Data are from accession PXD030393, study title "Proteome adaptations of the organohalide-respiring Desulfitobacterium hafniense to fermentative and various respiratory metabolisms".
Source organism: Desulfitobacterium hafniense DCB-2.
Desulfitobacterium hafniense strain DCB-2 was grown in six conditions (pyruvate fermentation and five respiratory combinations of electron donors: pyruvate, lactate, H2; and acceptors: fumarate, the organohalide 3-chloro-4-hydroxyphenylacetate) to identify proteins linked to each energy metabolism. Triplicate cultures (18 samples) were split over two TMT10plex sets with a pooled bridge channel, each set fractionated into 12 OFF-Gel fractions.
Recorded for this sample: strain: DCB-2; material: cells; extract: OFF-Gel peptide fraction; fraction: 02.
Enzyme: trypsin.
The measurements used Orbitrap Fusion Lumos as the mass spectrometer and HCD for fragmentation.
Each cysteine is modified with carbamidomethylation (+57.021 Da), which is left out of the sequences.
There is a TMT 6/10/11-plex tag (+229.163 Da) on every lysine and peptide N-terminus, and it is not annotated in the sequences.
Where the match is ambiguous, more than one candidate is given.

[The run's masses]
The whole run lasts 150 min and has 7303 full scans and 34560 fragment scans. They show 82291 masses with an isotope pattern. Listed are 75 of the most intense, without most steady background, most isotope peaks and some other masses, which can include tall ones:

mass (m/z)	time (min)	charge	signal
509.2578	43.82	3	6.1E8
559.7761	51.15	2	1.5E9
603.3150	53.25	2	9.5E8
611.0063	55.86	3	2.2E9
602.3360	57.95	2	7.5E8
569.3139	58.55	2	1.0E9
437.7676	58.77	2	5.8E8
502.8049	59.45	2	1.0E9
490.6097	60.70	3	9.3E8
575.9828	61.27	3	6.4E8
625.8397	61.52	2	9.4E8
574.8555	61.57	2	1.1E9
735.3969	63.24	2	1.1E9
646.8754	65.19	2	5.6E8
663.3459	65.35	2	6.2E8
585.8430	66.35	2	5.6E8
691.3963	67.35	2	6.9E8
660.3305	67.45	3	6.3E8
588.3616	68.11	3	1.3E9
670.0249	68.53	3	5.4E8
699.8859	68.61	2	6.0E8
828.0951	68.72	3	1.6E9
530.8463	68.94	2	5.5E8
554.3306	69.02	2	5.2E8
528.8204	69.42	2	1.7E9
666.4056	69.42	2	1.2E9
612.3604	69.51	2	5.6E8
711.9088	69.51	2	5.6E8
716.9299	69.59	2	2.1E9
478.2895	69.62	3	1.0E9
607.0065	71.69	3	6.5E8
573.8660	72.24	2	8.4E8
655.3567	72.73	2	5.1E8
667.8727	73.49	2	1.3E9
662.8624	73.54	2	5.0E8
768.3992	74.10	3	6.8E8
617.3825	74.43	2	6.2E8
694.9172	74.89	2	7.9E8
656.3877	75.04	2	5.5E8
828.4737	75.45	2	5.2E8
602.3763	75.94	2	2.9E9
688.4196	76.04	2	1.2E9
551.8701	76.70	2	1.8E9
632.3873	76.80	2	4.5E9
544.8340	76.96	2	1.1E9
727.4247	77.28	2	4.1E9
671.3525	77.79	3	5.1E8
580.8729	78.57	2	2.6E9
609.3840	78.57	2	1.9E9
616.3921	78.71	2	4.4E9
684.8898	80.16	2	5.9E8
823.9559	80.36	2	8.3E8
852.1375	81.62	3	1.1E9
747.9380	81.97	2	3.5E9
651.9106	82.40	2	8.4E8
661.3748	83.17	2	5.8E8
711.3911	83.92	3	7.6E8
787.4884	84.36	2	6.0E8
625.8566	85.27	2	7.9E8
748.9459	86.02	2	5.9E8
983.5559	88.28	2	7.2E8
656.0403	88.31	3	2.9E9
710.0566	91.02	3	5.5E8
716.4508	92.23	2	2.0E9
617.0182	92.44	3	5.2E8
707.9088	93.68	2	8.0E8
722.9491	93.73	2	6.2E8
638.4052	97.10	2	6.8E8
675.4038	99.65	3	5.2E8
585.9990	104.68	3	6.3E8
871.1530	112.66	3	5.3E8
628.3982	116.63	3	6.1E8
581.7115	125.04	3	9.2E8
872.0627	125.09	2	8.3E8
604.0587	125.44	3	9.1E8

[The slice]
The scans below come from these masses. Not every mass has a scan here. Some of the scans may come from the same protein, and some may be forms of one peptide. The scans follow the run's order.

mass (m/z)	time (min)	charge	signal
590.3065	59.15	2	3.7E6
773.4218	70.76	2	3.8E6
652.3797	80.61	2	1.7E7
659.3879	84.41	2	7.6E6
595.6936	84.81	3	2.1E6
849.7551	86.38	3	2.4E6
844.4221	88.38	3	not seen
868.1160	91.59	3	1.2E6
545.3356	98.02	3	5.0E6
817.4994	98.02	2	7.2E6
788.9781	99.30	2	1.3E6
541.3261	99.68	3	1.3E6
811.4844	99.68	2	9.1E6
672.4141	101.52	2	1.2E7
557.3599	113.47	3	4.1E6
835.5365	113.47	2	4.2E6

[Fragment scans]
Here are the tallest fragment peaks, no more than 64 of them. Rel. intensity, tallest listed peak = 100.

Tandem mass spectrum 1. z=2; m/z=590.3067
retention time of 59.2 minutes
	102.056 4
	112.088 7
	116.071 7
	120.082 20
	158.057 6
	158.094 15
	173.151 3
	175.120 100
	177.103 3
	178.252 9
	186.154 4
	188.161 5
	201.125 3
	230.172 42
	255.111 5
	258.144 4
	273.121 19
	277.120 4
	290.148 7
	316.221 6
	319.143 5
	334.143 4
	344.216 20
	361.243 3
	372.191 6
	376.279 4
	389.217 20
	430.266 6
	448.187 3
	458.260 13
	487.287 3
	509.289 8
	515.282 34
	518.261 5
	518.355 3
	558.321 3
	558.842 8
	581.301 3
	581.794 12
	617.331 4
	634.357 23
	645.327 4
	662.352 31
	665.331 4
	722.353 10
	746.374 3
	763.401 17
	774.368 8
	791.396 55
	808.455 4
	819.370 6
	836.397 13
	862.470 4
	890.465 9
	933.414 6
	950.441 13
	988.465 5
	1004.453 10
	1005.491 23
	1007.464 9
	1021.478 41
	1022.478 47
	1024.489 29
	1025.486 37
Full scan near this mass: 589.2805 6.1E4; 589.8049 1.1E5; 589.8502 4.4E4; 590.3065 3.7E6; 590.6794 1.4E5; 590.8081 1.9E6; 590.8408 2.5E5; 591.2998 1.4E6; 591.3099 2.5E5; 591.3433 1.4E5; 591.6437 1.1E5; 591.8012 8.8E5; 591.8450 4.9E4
Interpreted peaks:
y1+ +R 175.120
y2+ +D 290.148
y3+ +V 389.217
y4+ +E 518.261
y5+ +F 665.331
y6+ +G 722.353
y7+ +N 836.397
b1+ +N 344.216
b2+ +N 458.260
b3+ +G 515.282
b4+ +F 662.352
b5+ +E 791.396
b6+ +V 890.465
b7+ +D 1005.491
y1-NH3+ 158.094
y2-NH3+ 273.121
y3-NH3+ 372.191
y7-NH3+ 819.370
b4-NH3+ 645.327
b5-NH3+ 774.368
b7-NH3+ 988.465
a1+ 316.221
a2+ 430.266
a3+ 487.287
a4+ 634.357
a5+ 763.401
a6+ 862.470
prec-H2O++ 581.301
prec-NH3++ 581.794
internal FE 277.120
internal NGF 319.143
internal GFE 334.143
internal NGFE 448.187
imm. E 102.056
imm. R-NH3 112.088
imm. F 120.082
cleaved tag 230.172
Proposed sequence: NNGFEVDR
Assignment confidence: 0.99
Runners-up: none in contention
Source protein: Arsenical resistance operon trans-acting repressor ArsD (Dhaf_1190, B8G133)

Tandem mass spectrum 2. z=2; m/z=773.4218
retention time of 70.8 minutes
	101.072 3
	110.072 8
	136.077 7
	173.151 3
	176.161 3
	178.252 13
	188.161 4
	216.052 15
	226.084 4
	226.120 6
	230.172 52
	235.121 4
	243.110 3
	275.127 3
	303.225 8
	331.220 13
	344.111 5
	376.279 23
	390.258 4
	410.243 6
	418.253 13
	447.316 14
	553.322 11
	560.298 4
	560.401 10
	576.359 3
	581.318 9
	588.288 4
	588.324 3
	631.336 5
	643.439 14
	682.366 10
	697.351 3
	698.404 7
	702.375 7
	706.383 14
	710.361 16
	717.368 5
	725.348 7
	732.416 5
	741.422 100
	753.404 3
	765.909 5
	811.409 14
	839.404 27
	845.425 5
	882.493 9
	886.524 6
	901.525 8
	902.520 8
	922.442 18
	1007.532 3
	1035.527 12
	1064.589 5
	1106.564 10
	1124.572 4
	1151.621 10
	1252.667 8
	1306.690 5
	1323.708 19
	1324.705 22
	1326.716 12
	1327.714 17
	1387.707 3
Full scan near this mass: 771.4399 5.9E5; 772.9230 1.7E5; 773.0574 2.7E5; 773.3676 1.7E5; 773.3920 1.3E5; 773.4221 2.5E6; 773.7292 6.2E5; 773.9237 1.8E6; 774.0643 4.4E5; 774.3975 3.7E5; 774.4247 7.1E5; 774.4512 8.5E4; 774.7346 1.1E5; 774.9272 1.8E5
Interpreted peaks:
y1+ +K 376.279
y2+ +A 447.316
y3+ +L 560.401
b1+ +T 331.220
b2+ +S 418.253
b3+ +Y 581.318
b4+ +E 710.361
b5+ +E 839.404
y4-CH4SO+ 643.439
y6-CH4SO+ 901.525
y7-CH4SO+ 1064.589
y8-CH4SO+ 1151.621
b6-CH4SO+ 922.442
b7-CH4SO+ 1035.527
b8-CH4SO+ 1106.564
a1+ 303.225
a2+ 390.258
a3+ 553.322
a4+ 682.366
a5+ 811.409
prec-CH4SO++ 741.422
imm. Y 136.077
cleaved tag 230.172
y6-CH4SO+ iso1 902.520
Proposed sequence: TSYEEM(+15.99)LAK
Assignment confidence: 0.99
Runners-up: none in contention
Source protein: Oxidoreductase domain protein (Dhaf_4503, B8FWK6)

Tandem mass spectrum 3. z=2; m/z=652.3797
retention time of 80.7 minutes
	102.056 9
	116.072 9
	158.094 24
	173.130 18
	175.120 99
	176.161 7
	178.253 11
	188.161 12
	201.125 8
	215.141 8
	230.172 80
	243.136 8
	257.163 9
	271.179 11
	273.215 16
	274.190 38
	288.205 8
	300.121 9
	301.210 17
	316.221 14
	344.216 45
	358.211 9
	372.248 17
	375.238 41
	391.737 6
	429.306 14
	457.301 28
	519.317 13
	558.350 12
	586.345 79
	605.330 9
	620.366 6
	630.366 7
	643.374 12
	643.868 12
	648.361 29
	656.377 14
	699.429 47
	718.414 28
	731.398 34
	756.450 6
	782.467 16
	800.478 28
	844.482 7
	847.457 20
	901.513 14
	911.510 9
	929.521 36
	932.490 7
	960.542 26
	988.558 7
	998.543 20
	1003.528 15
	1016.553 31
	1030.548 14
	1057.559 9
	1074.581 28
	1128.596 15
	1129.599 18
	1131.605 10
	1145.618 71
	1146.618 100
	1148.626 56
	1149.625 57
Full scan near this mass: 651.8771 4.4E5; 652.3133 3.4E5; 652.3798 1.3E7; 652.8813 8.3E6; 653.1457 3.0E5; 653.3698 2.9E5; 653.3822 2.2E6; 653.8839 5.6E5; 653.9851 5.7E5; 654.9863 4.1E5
Interpreted peaks:
y1+ +R 175.120
y2+ +I 288.205
y3+ +S 375.238
y5+ +TE 605.330
y6+ +L 718.414
y7+ +E 847.457
y8+ +L 960.542
b1+ +N 344.216
b2+ +L 457.301
b3+ +E 586.345
b4+ +L 699.429
b5+ +T 800.478
b6+ +E 929.521
b7+ +S 1016.553
y1-NH3+ 158.094
y2-NH3+ 271.179
y3-NH3+ 358.211
b5-H2O+ 782.467
b6-H2O+ 911.510
b7-H2O+ 998.543
a1+ 316.221
a2+ 429.306
a3+ 558.350
a7+ 988.558
prec-H2O++ 643.374
prec-NH3++ 643.868
internal SI-CO 173.130
internal SI 201.125
internal LT 215.141
internal LE 243.136
imm. E 102.056
cleaved tag 230.172
Proposed sequence: NLELTESIR
Assignment confidence: 0.99
Runners-up: none in contention
Source protein: DNA mismatch repair protein MutS (mutS, Q24X61)

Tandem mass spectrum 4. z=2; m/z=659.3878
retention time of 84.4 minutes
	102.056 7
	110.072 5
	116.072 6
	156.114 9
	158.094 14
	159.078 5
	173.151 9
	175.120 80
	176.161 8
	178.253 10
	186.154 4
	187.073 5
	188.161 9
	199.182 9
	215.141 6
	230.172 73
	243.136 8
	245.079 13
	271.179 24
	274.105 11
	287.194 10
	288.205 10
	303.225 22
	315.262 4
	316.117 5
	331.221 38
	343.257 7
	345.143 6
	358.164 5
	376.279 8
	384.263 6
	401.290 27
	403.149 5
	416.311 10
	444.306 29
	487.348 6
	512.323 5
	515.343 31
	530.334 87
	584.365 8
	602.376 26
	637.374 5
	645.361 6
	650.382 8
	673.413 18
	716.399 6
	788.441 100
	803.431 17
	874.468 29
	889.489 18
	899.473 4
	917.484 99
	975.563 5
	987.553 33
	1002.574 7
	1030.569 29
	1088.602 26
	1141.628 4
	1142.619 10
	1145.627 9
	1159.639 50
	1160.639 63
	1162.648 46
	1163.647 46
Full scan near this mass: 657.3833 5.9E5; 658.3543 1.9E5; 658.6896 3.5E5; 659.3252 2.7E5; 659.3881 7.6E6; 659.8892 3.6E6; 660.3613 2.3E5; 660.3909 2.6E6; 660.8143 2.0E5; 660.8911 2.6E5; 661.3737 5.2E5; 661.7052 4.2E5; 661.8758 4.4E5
Interpreted peaks:
y1+ +R 175.120
y2+ +I 288.205
y3+ +L 401.290
y4+ +E 530.334
y5+ +D 645.361
y6+ +A 716.399
y7+ +S 803.431
y8+ +A 874.468
y9+ +L 987.553
b1+ +T 331.221
b2+ +L 444.306
b3+ +A 515.343
b4+ +S 602.376
b5+ +A 673.413
b6+ +D 788.441
b7+ +E 917.484
b8+ +L 1030.569
y1-NH3+ 158.094
y2-NH3+ 271.179
y3-NH3+ 384.263
y4-H2O+ 512.323
b4-H2O+ 584.365
b7-H2O+ 899.473
a1+ 303.225
a2+ 416.311
a3+ 487.348
a7+ 889.489
a8+ 1002.574
prec-H2O++ 650.382
internal AS 159.078
internal AD 187.073
internal EL-CO 215.141
internal EL 243.136
internal DE 245.079
internal SAD 274.105
internal ADE 316.117
internal ASAD 345.143
internal DEL 358.164
internal SADE 403.149
imm. E 102.056
cleaved tag 230.172
Proposed sequence: TLASADELIR
Assignment confidence: 0.99
Runners-up: none in contention
Source protein: Oxidoreductase domain protein (Dhaf_4503, B8FWK6)

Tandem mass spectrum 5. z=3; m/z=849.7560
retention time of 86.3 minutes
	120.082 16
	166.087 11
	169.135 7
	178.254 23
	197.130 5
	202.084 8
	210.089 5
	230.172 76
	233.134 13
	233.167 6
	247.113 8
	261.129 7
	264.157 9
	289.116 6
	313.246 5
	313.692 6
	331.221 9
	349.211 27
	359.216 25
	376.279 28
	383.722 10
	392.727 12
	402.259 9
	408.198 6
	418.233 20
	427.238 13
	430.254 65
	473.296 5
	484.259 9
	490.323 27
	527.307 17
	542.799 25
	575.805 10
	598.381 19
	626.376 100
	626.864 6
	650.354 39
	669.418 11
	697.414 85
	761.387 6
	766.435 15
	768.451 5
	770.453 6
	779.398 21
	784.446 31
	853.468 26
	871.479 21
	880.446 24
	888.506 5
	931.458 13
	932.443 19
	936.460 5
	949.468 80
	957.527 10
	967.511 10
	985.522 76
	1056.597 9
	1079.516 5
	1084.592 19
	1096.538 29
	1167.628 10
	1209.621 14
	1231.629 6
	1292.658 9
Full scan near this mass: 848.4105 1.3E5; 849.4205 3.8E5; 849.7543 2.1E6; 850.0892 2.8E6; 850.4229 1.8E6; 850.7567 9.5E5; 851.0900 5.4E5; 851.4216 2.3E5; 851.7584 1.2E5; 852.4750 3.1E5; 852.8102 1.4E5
Interpreted peaks:
y1+ +K 376.279
y2+ +N 490.323
y3+ +C 650.354
y4+ +E 779.398
y5+ +T 880.446
b1+ +E 359.216
b2+ +A 430.254
b3+ +P 527.307
y2-NH3+ 473.296
y4-H2O+ 761.387
a1+ 331.221
a2+ 402.259
internal MLY 408.198
cleaved tag 230.172
Proposed sequence: EAPIASSN(+0.98)VMLYCTECNK at M+1
Assignment confidence: 0.85
Runners-up: none in contention
Source protein: Large ribosomal subunit protein uL24 (rplX, Q250M1)

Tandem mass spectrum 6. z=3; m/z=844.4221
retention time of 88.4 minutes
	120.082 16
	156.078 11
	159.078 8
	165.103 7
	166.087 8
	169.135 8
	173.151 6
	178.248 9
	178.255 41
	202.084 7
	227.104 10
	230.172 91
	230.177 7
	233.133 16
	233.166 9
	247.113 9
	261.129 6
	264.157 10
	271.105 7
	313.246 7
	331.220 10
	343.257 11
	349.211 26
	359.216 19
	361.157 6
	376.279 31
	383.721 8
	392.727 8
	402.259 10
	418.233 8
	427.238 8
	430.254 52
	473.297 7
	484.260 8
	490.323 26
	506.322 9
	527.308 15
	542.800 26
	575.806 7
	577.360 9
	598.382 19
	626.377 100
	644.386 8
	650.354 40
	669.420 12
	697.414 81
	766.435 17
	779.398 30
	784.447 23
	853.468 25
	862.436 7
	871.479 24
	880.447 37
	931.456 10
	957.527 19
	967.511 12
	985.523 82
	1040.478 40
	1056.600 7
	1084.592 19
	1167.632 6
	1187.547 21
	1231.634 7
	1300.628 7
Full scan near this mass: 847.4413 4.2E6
Interpreted peaks:
y1+ +K 376.279
y2+ +N 490.323
y3+ +C 650.354
y4+ +E 779.398
y5+ +T 880.447
y6+ +C 1040.478
y7+ +F 1187.547
y8+ +L 1300.628
b1+ +E 359.216
b2+ +A 430.254
b3+ +P 527.308
b4+ +V 626.377
b5+ +A 697.414
b6+ +S 784.447
b7+ +S 871.479
b8+ +N 985.523
b9+ +V 1084.592
b10+ +M(+15.99) 1231.634
y2-NH3+ 473.297
y5-H2O+ 862.436
b6-H2O+ 766.435
b7-H2O+ 853.468
b8-H2O+ 967.511
b10-CH4SO+ 1167.632
a1+ 331.220
a2+ 402.259
a4+ 598.382
a5+ 669.420
a8+ 957.527
a9+ 1056.600
internal AS 159.078
internal SN 202.084
internal M(+15.99)L-CO 233.133
internal VM(+15.99) 247.113
internal M(+15.99)L 261.129
internal NVM(+15.99) 361.157
imm. F 120.082
cleaved tag 230.172
Proposed sequence: EAPVASSNVM(+15.99)LFCTECNK
Assignment confidence: 0.99
Runners-up: none in contention
Source protein: a variant or close relative of Large ribosomal subunit protein uL24 (rplX, Q250M1)

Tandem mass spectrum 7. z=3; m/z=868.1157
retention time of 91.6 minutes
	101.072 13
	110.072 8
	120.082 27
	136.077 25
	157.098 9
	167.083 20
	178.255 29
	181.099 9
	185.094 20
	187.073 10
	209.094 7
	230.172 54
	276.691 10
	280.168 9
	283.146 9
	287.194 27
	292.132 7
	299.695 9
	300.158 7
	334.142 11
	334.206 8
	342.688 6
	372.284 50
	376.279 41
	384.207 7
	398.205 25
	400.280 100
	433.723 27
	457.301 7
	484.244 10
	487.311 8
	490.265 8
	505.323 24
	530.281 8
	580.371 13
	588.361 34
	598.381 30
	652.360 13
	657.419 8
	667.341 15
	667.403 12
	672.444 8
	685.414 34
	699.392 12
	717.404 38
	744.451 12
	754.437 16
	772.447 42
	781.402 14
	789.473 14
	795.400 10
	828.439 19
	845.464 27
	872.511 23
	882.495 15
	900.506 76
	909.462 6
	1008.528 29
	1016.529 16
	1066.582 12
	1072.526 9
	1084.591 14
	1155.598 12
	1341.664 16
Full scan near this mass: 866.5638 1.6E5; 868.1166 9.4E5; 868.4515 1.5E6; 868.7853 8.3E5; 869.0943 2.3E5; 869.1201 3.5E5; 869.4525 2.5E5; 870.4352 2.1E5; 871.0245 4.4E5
Interpreted peaks:
y1+ +K 376.279
y2+ +E 505.323
y3+ +M(+15.99) 652.360
y4+ +E 781.402
y5+ +Q 909.462
y6+ +Y 1072.526
b1+ +G 287.194
b2+ +I 400.280
b4+ +PT 598.381
b5+ +S 685.414
b6+ +S 772.447
b7+ +Q 900.506
b9+ +PS 1084.591
y2-H2O+ 487.311
y3-CH4SO+ 588.361
y4-CH4SO+ 717.404
y5-CH4SO+ 845.464
y6-CH4SO+ 1008.528
y7-CH4SO+ 1155.598
y9-CH4SO+ 1341.664
b4-H2O+ 580.371
b5-H2O+ 667.403
b6-H2O+ 754.437
b7-H2O+ 882.495
b9-H2O+ 1066.582
a2+ 372.284
a5+ 657.419
a6+ 744.451
a7+ 872.511
internal PS-CO 157.098
internal PS-H2O 167.083
internal PS 185.094
internal GE 187.073
internal YQ 292.132
internal IGE 300.158
internal GEF 334.142
internal PSIGE 484.244
imm. Q 101.072
imm. F 120.082
imm. Y 136.077
cleaved tag 230.172
Proposed sequence: GIPTSSQPSIGEFYQEM(+15.99)EK
Assignment confidence: 0.99
Runners-up: none in contention
Source protein: DegV family protein (Dhaf_2385, B8FTI0)

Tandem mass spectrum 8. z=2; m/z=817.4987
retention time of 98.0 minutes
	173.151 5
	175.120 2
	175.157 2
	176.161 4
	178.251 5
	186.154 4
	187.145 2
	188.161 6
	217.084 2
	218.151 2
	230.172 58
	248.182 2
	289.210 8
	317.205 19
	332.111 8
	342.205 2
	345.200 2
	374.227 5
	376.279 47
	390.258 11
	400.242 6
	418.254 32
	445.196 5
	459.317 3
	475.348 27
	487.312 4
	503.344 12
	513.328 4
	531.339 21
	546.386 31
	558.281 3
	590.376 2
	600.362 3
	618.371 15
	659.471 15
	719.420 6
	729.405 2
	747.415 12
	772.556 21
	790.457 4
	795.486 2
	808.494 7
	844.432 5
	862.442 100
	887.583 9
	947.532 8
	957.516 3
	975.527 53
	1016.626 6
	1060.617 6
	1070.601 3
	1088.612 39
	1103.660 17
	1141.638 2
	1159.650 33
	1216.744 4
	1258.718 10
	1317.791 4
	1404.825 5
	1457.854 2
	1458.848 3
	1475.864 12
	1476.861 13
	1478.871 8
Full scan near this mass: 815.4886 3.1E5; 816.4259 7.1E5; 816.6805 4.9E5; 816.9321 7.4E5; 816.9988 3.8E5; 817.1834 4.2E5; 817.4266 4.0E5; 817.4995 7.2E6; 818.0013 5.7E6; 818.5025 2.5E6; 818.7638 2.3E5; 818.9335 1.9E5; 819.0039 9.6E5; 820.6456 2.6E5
Interpreted peaks:
y1+ +K 376.279
y2+ +V 475.348
y3+ +A 546.386
y4+ +L 659.471
y5+ +L 772.556
y6+ +D 887.583
y7+ +E 1016.626
y8+ +S 1103.660
y9+ +I 1216.744
y10+ +T 1317.791
b1+ +S 317.205
b2+ +T 418.254
b3+ +I 531.339
b4+ +S 618.371
b5+ +E 747.415
b6+ +D 862.442
b7+ +L 975.527
b8+ +L 1088.612
b9+ +A 1159.650
b10+ +V 1258.718
b2-H2O+ 400.242
b3-H2O+ 513.328
b4-H2O+ 600.362
b5-H2O+ 729.405
b6-H2O+ 844.432
b7-H2O+ 957.516
b8-H2O+ 1070.601
b9-H2O+ 1141.638
a1+ 289.210
a2+ 390.258
a3+ 503.344
a4+ 590.376
a5+ 719.420
a7+ 947.532
a8+ 1060.617
prec-H2O++ 808.494
internal SE 217.084
internal SED 332.111
internal DLL 342.205
internal ISED 445.196
cleaved tag 230.172
Proposed sequence: STISEDLLAVK
Assignment confidence: 0.99
Runners-up: none in contention
Source protein: Purine operon repressor, PurR (Dhaf_0089, B8FY53)

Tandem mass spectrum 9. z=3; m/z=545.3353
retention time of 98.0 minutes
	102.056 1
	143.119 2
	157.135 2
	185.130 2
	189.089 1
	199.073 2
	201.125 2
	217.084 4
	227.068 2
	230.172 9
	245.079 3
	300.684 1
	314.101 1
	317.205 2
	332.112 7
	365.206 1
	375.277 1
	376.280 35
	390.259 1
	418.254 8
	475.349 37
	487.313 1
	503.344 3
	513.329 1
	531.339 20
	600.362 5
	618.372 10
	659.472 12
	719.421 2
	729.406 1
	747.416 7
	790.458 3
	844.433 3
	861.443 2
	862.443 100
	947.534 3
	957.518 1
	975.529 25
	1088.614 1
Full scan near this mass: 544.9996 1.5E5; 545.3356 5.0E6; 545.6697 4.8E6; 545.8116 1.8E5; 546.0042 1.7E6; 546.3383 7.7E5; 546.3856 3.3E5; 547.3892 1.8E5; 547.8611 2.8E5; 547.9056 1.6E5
The same neutral mass as scan 8, at another charge and at about the same time. Shared peaks include scan 8's b4+, b5+, b6+, b7+, b8+, y1+, y2+ and y4+.
Interpreted peaks:
y1+ +K 376.280
y2+ +V 475.349
y4+ +LA 659.472
b1+ +S 317.205
b2+ +T 418.254
b3+ +I 531.339
b4+ +S 618.372
b5+ +E 747.416
b6+ +D 862.443
b7+ +L 975.529
b8+ +L 1088.614
b3-H2O+ 513.329
b4-H2O+ 600.362
b5-H2O+ 729.406
b6-H2O+ 844.433
b7-H2O+ 957.518
a2+ 390.259
a3+ 503.344
a5+ 719.421
a7+ 947.534
internal LA-CO 157.135
internal LA 185.130
internal SE-CO 189.089
internal SE-H2O 199.073
internal IS 201.125
internal SE 217.084
internal ED-H2O 227.068
internal ED 245.079
internal SED-H2O 314.101
internal SED 332.112
imm. E 102.056
cleaved tag 230.172
Proposed sequence: STISEDLLAVK
Assignment confidence: 0.99
Runners-up: none in contention
Source protein: Purine operon repressor, PurR (Dhaf_0089, B8FY53)

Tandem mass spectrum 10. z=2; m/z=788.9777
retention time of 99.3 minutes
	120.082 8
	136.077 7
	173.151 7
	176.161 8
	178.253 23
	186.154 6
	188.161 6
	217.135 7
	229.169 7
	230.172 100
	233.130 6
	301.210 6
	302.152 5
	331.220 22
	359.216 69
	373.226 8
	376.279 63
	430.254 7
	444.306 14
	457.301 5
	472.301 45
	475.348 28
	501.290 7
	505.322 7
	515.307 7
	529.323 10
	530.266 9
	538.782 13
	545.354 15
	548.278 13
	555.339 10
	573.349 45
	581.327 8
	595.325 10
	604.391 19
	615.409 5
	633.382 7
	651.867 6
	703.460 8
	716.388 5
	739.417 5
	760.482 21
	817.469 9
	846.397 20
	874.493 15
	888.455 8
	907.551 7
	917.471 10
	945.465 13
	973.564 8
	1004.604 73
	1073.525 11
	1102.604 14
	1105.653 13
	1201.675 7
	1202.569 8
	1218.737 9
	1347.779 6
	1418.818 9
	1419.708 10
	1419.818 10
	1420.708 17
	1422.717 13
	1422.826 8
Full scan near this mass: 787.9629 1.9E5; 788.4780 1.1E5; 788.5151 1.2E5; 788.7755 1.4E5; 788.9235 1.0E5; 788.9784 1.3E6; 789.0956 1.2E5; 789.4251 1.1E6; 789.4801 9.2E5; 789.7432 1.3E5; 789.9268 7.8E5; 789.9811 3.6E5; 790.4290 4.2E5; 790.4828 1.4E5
Interpreted peaks:
y1+ +K 376.279
y2+ +V 475.348
y3+ +E 604.391
y4+ +V 703.460
y5+ +G 760.482
y6+ +F 907.551
y7+ +P 1004.604
y8+ +T 1105.653
y9+ +L 1218.737
b1+ +E 359.216
b2+ +L 472.301
b3+ +T 573.349
b5+ +PF 817.469
b6+ +G 874.493
b7+ +V 973.564
b8+ +E 1102.604
b9+ +V 1201.675
b3-H2O+ 555.339
a1+ 331.220
a2+ 444.306
a3+ 545.354
internal PFG 302.152
internal PFGVE 530.266
imm. F 120.082
cleaved tag 230.172
Proposed sequence: ELTPFGVEVK
Assignment confidence: 0.99
Runners-up: none in contention
Source protein: Putative phage regulatory protein (Dhaf_4545, B8FWP8)

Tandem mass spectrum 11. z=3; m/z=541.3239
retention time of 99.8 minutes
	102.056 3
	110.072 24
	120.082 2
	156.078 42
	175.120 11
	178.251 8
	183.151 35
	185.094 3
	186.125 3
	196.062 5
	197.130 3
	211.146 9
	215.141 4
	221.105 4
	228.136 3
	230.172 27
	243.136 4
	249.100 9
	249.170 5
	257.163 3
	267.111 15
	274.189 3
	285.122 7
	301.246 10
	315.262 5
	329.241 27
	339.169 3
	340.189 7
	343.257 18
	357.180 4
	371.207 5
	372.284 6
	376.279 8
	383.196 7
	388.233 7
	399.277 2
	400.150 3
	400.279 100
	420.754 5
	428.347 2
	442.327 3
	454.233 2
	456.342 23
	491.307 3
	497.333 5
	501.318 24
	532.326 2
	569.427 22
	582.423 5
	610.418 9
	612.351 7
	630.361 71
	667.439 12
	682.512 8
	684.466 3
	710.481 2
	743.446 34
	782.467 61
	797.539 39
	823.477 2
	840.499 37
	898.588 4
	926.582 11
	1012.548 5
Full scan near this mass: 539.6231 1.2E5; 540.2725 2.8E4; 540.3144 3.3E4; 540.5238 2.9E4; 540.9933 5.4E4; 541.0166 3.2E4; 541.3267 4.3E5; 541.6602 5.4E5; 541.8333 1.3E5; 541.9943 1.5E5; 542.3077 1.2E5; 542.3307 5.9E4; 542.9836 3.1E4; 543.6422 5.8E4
Interpreted peaks:
y1+ +R 175.120
y2+ +V 274.189
y3+ +N 388.233
y4+ +L 501.318
y5+ +E 630.361
y6+ +I 743.446
y7+ +P 840.499
y7++ 420.754
y9+ +GD 1012.548
b1+ +V 329.241
b2+ +A 400.279
b3+ +P 497.333
b4+ +L 610.418
b5+ +G 667.439
b6+ +D 782.467
y2-NH3+ 257.163
y3-NH3+ 371.207
y5-H2O+ 612.351
y7-NH3+ 823.477
a1+ 301.246
a2+ 372.284
a4+ 582.423
internal PL-CO 183.151
internal PL 211.146
internal IE-CO 215.141
internal LN 228.136
internal IE 243.136
internal ELN-H2O 339.169
internal PIE 340.189
internal ELN 357.180
internal PLGD 383.196
imm. E 102.056
cleaved tag 230.172
Proposed sequence: VAPLGDPIELNVR
Assignment confidence: 0.99
Runners-up: none in contention
Source protein: FeoA family protein (Dhaf_3460, B8FQ17)

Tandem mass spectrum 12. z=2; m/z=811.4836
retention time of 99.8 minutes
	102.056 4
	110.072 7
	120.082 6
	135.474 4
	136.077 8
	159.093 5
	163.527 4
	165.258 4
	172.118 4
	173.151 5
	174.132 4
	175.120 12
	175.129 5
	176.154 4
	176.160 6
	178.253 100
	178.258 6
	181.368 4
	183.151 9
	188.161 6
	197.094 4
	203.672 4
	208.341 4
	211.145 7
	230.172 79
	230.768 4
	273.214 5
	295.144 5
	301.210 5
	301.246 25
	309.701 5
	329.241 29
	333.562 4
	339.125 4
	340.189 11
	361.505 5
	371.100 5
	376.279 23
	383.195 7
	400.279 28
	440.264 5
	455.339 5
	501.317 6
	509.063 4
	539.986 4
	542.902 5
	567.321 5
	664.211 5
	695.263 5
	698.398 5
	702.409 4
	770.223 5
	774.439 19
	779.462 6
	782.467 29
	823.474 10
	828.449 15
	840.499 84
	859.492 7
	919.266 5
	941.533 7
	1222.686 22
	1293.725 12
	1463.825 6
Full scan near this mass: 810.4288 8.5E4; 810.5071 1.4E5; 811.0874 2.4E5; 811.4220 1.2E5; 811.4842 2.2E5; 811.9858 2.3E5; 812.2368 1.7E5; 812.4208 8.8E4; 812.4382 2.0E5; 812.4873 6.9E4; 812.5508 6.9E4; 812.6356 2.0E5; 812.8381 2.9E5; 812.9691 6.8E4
Same neutral mass as scan 11, in a different charge state and at about the same time. The peaks in common include that scan's b1+, b2+, b6+, y1+, y4+ and y7+.
Interpreted peaks:
y1+ +R 175.120
y4+ +LNV 501.317
y7+ +PIE 840.499
y11+ 1222.686
y12+ +A 1293.725
b1+ +V 329.241
b2+ +A 400.279
b6+ 782.467
y7-NH3+ 823.474
a1+ 301.246
internal PIE 340.189
internal PLGD 383.195
internal PIELN 567.321
imm. E 102.056
cleaved tag 230.172
Proposed sequence: VAPLGDPIELNVR
Assignment confidence: 0.90
Runners-up: none in contention
Source protein: FeoA family protein (Dhaf_3460, B8FQ17)

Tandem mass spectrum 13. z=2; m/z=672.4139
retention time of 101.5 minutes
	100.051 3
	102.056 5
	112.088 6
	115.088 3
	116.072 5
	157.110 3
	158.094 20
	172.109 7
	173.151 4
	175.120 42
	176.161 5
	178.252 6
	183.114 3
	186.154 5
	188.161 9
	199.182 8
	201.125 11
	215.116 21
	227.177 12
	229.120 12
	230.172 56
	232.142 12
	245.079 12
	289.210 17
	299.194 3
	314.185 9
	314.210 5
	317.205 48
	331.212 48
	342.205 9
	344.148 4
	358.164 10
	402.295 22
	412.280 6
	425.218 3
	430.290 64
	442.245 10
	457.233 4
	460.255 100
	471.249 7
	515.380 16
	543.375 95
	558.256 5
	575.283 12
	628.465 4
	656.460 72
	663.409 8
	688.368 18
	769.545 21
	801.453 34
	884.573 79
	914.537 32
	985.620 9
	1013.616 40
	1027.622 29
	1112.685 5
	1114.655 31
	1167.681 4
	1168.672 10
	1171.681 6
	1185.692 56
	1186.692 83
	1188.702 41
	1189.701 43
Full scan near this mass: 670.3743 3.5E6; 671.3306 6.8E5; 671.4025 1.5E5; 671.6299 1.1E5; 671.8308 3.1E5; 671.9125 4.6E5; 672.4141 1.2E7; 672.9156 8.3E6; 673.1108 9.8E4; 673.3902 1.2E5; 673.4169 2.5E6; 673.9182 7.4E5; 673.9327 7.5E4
Interpreted peaks:
y1+ +R 175.120
y2+ +G 232.142
y3+ +V 331.212
y4+ +E 460.255
y5+ +D 575.283
y6+ +L 688.368
y7+ +I 801.453
y8+ +I 914.537
y9+ +L 1027.622
b1+ +S 317.205
b2+ +L 430.290
b3+ +I 543.375
b4+ +I 656.460
b5+ +L 769.545
b6+ +D 884.573
b7+ +E 1013.616
b8+ +V 1112.685
y1-H2O+ 157.110
y1-NH3+ 158.094
y2-NH3+ 215.116
y3-NH3+ 314.185
y4-H2O+ 442.245
y5-NH3+ 558.256
b2-H2O+ 412.280
a1+ 289.210
a2+ 402.295
a3+ 515.380
a4+ 628.465
a7+ 985.620
prec-H2O++ 663.409
internal LI-CO 199.182
internal LD-CO 201.125
internal LI 227.177
internal LD 229.120
internal DE 245.079
internal ILD 342.205
internal DEV 344.148
internal LDE 358.164
internal LDEV 457.233
internal ILDE 471.249
imm. E 102.056
imm. R-NH3 112.088
cleaved tag 230.172
Proposed sequence: SLIILDEVGR
Assignment confidence: 0.99
Runners-up: none in contention
Source protein: DNA mismatch repair protein MutS (mutS, Q24X61)

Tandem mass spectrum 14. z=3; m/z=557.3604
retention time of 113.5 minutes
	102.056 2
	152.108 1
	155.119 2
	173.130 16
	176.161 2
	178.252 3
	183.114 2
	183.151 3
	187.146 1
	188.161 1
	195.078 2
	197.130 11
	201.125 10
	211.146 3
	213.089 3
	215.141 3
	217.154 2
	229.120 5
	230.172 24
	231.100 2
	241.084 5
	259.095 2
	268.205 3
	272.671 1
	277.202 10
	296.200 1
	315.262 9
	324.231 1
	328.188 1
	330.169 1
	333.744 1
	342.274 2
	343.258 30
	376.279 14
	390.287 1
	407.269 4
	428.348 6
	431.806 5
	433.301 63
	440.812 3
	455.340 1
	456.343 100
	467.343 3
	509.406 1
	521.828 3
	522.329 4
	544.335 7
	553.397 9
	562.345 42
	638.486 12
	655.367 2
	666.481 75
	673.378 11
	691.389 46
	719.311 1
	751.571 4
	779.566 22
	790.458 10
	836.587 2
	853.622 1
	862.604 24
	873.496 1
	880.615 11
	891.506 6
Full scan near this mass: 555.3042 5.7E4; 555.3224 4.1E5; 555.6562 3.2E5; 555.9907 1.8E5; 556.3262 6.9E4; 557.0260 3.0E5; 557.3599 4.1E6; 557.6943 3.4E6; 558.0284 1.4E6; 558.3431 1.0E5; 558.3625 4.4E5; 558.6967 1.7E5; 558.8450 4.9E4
Interpreted peaks:
y1+ +K 376.279
y2+ +G 433.301
y2++ 217.154
y3+ +E 562.345
y4+ +E 691.389
y5+ +V 790.458
y6+ +T 891.506
b1+ +I 343.258
b2+ +I 456.343
b3+ +P 553.397
b4+ +I 666.481
b5+ +L 779.566
b6+ +T 880.615
y3-H2O+ 544.335
y3-H2O++ 272.671
y4-H2O+ 673.378
y6-H2O+ 873.496
b6-H2O+ 862.604
a1+ 315.262
a2+ 428.348
a4+ 638.486
a5+ 751.571
internal TV-CO 173.130
internal TV-H2O 183.114
internal IP-CO 183.151
internal LT-CO 187.146
internal LT-H2O 197.130
internal TV 201.125
internal IP 211.146
internal LT 215.141
internal VE 229.120
internal EE-CO 231.100
internal EE-H2O 241.084
internal EE 259.095
internal IPI 324.231
internal TVE 330.169
imm. E 102.056
cleaved tag 230.172
Proposed sequence: IIPILTVEEGK
Assignment confidence: 0.99
Runners-up: none in contention
Source protein: DegV family protein (Dhaf_2385, B8FTI0)

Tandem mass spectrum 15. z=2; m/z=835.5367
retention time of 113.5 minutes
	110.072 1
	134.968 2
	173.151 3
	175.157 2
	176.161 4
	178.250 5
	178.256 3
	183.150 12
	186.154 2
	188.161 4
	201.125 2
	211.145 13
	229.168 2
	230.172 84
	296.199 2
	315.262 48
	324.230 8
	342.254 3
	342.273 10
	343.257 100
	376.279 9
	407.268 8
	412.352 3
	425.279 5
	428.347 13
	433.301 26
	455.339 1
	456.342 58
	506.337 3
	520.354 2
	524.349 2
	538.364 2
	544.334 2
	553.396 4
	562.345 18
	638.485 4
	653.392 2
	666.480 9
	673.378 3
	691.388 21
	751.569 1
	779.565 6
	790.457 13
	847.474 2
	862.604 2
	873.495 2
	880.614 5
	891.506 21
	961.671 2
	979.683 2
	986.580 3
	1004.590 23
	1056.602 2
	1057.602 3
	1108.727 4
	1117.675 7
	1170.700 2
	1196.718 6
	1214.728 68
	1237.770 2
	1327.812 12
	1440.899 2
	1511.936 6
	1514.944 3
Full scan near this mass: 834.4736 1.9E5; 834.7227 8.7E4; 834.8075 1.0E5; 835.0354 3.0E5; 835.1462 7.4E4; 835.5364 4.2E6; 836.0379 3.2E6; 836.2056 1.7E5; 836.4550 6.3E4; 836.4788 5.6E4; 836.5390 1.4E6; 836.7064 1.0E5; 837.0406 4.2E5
Same neutral mass as scan 14, at another charge and at about the same time. Shared peaks include scan 14's b5+, b6+, y1+, y2+, y3+, y4+, y5+ and y6+.
Interpreted peaks:
y1+ +K 376.279
y2+ +G 433.301
y3+ +E 562.345
y4+ +E 691.388
y5+ +V 790.457
y6+ +T 891.506
y7+ +L 1004.590
y8+ +I 1117.675
y9+ +P 1214.728
y10+ +I 1327.812
b1+ +I 343.257
b2+ +I 456.342
b3+ +P 553.396
b4+ +I 666.480
b5+ +L 779.565
b6+ +T 880.614
b7+ +V 979.683
b8+ +E 1108.727
b9+ +E 1237.770
y3-H2O+ 544.334
y4-H2O+ 673.378
y6-H2O+ 873.495
y7-H2O+ 986.580
y9-H2O+ 1196.718
b6-H2O+ 862.604
b7-H2O+ 961.671
a1+ 315.262
a2+ 428.347
a4+ 638.485
a5+ 751.569
internal IP-CO 183.150
internal TV 201.125
internal IP 211.145
internal IPI 324.230
internal PILT 425.279
internal PILTV 524.349
internal PILTVE 653.392
cleaved tag 230.172
Proposed sequence: IIPILTVEEGK
Assignment confidence: 0.99
Runners-up: none in contention
Source protein: DegV family protein (Dhaf_2385, B8FTI0)

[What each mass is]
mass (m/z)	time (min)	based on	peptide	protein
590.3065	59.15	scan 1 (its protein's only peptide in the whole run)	NNGFEVDR	Arsenical resistance operon trans-acting repressor ArsD (B8G133) (rests on one peptide)
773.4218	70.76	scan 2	TSYEEM(+15.99)LAK	Oxidoreductase domain protein (B8FWK6)
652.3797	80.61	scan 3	NLELTESIR	mutS
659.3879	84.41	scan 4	TLASADELIR	Oxidoreductase domain protein (B8FWK6)
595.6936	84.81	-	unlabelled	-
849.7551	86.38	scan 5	EAPIASSN(+0.98)VMLYCTECNK at M+1	rplX
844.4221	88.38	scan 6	EAPVASSNVM(+15.99)LFCTECNK	a variant or close relative of rplX
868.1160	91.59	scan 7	GIPTSSQPSIGEFYQEM(+15.99)EK	DegV family protein (B8FTI0)
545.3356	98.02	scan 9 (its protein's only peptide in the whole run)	STISEDLLAVK	Purine operon repressor, PurR (B8FY53) (rests on one peptide)
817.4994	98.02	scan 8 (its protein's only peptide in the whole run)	STISEDLLAVK	Purine operon repressor, PurR (B8FY53) (rests on one peptide)
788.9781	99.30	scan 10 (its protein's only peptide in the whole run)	ELTPFGVEVK	Putative phage regulatory protein (B8FWP8) (rests on one peptide)
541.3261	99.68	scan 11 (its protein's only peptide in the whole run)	VAPLGDPIELNVR	FeoA family protein (B8FQ17) (rests on one peptide)
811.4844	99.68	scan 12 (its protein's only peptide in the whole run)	VAPLGDPIELNVR	FeoA family protein (B8FQ17) (rests on one peptide)
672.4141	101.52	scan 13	SLIILDEVGR	mutS
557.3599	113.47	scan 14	IIPILTVEEGK	DegV family protein (B8FTI0)
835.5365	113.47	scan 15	IIPILTVEEGK	DegV family protein (B8FTI0)

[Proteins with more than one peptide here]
- Scans 2 and 4: 2 peptides of Oxidoreductase domain protein (Dhaf_4503, B8FWK6). These scans cover residues 55-63 and 101-110 of its 345 residues.
- Scans 3 and 13: 2 peptides of DNA mismatch repair protein MutS (mutS, Q24X61). These scans cover residues 270-278 and 687-696 of its 862 residues.
- Scans 5 and 6: 2 peptides of Large ribosomal subunit protein uL24 (rplX, Q250M1) or of its close relatives.
- Scans 7, 14 and 15: 2 peptides of DegV family protein (Dhaf_2385, B8FTI0). These scans cover residues 55-73 and 187-197 of its 285 residues.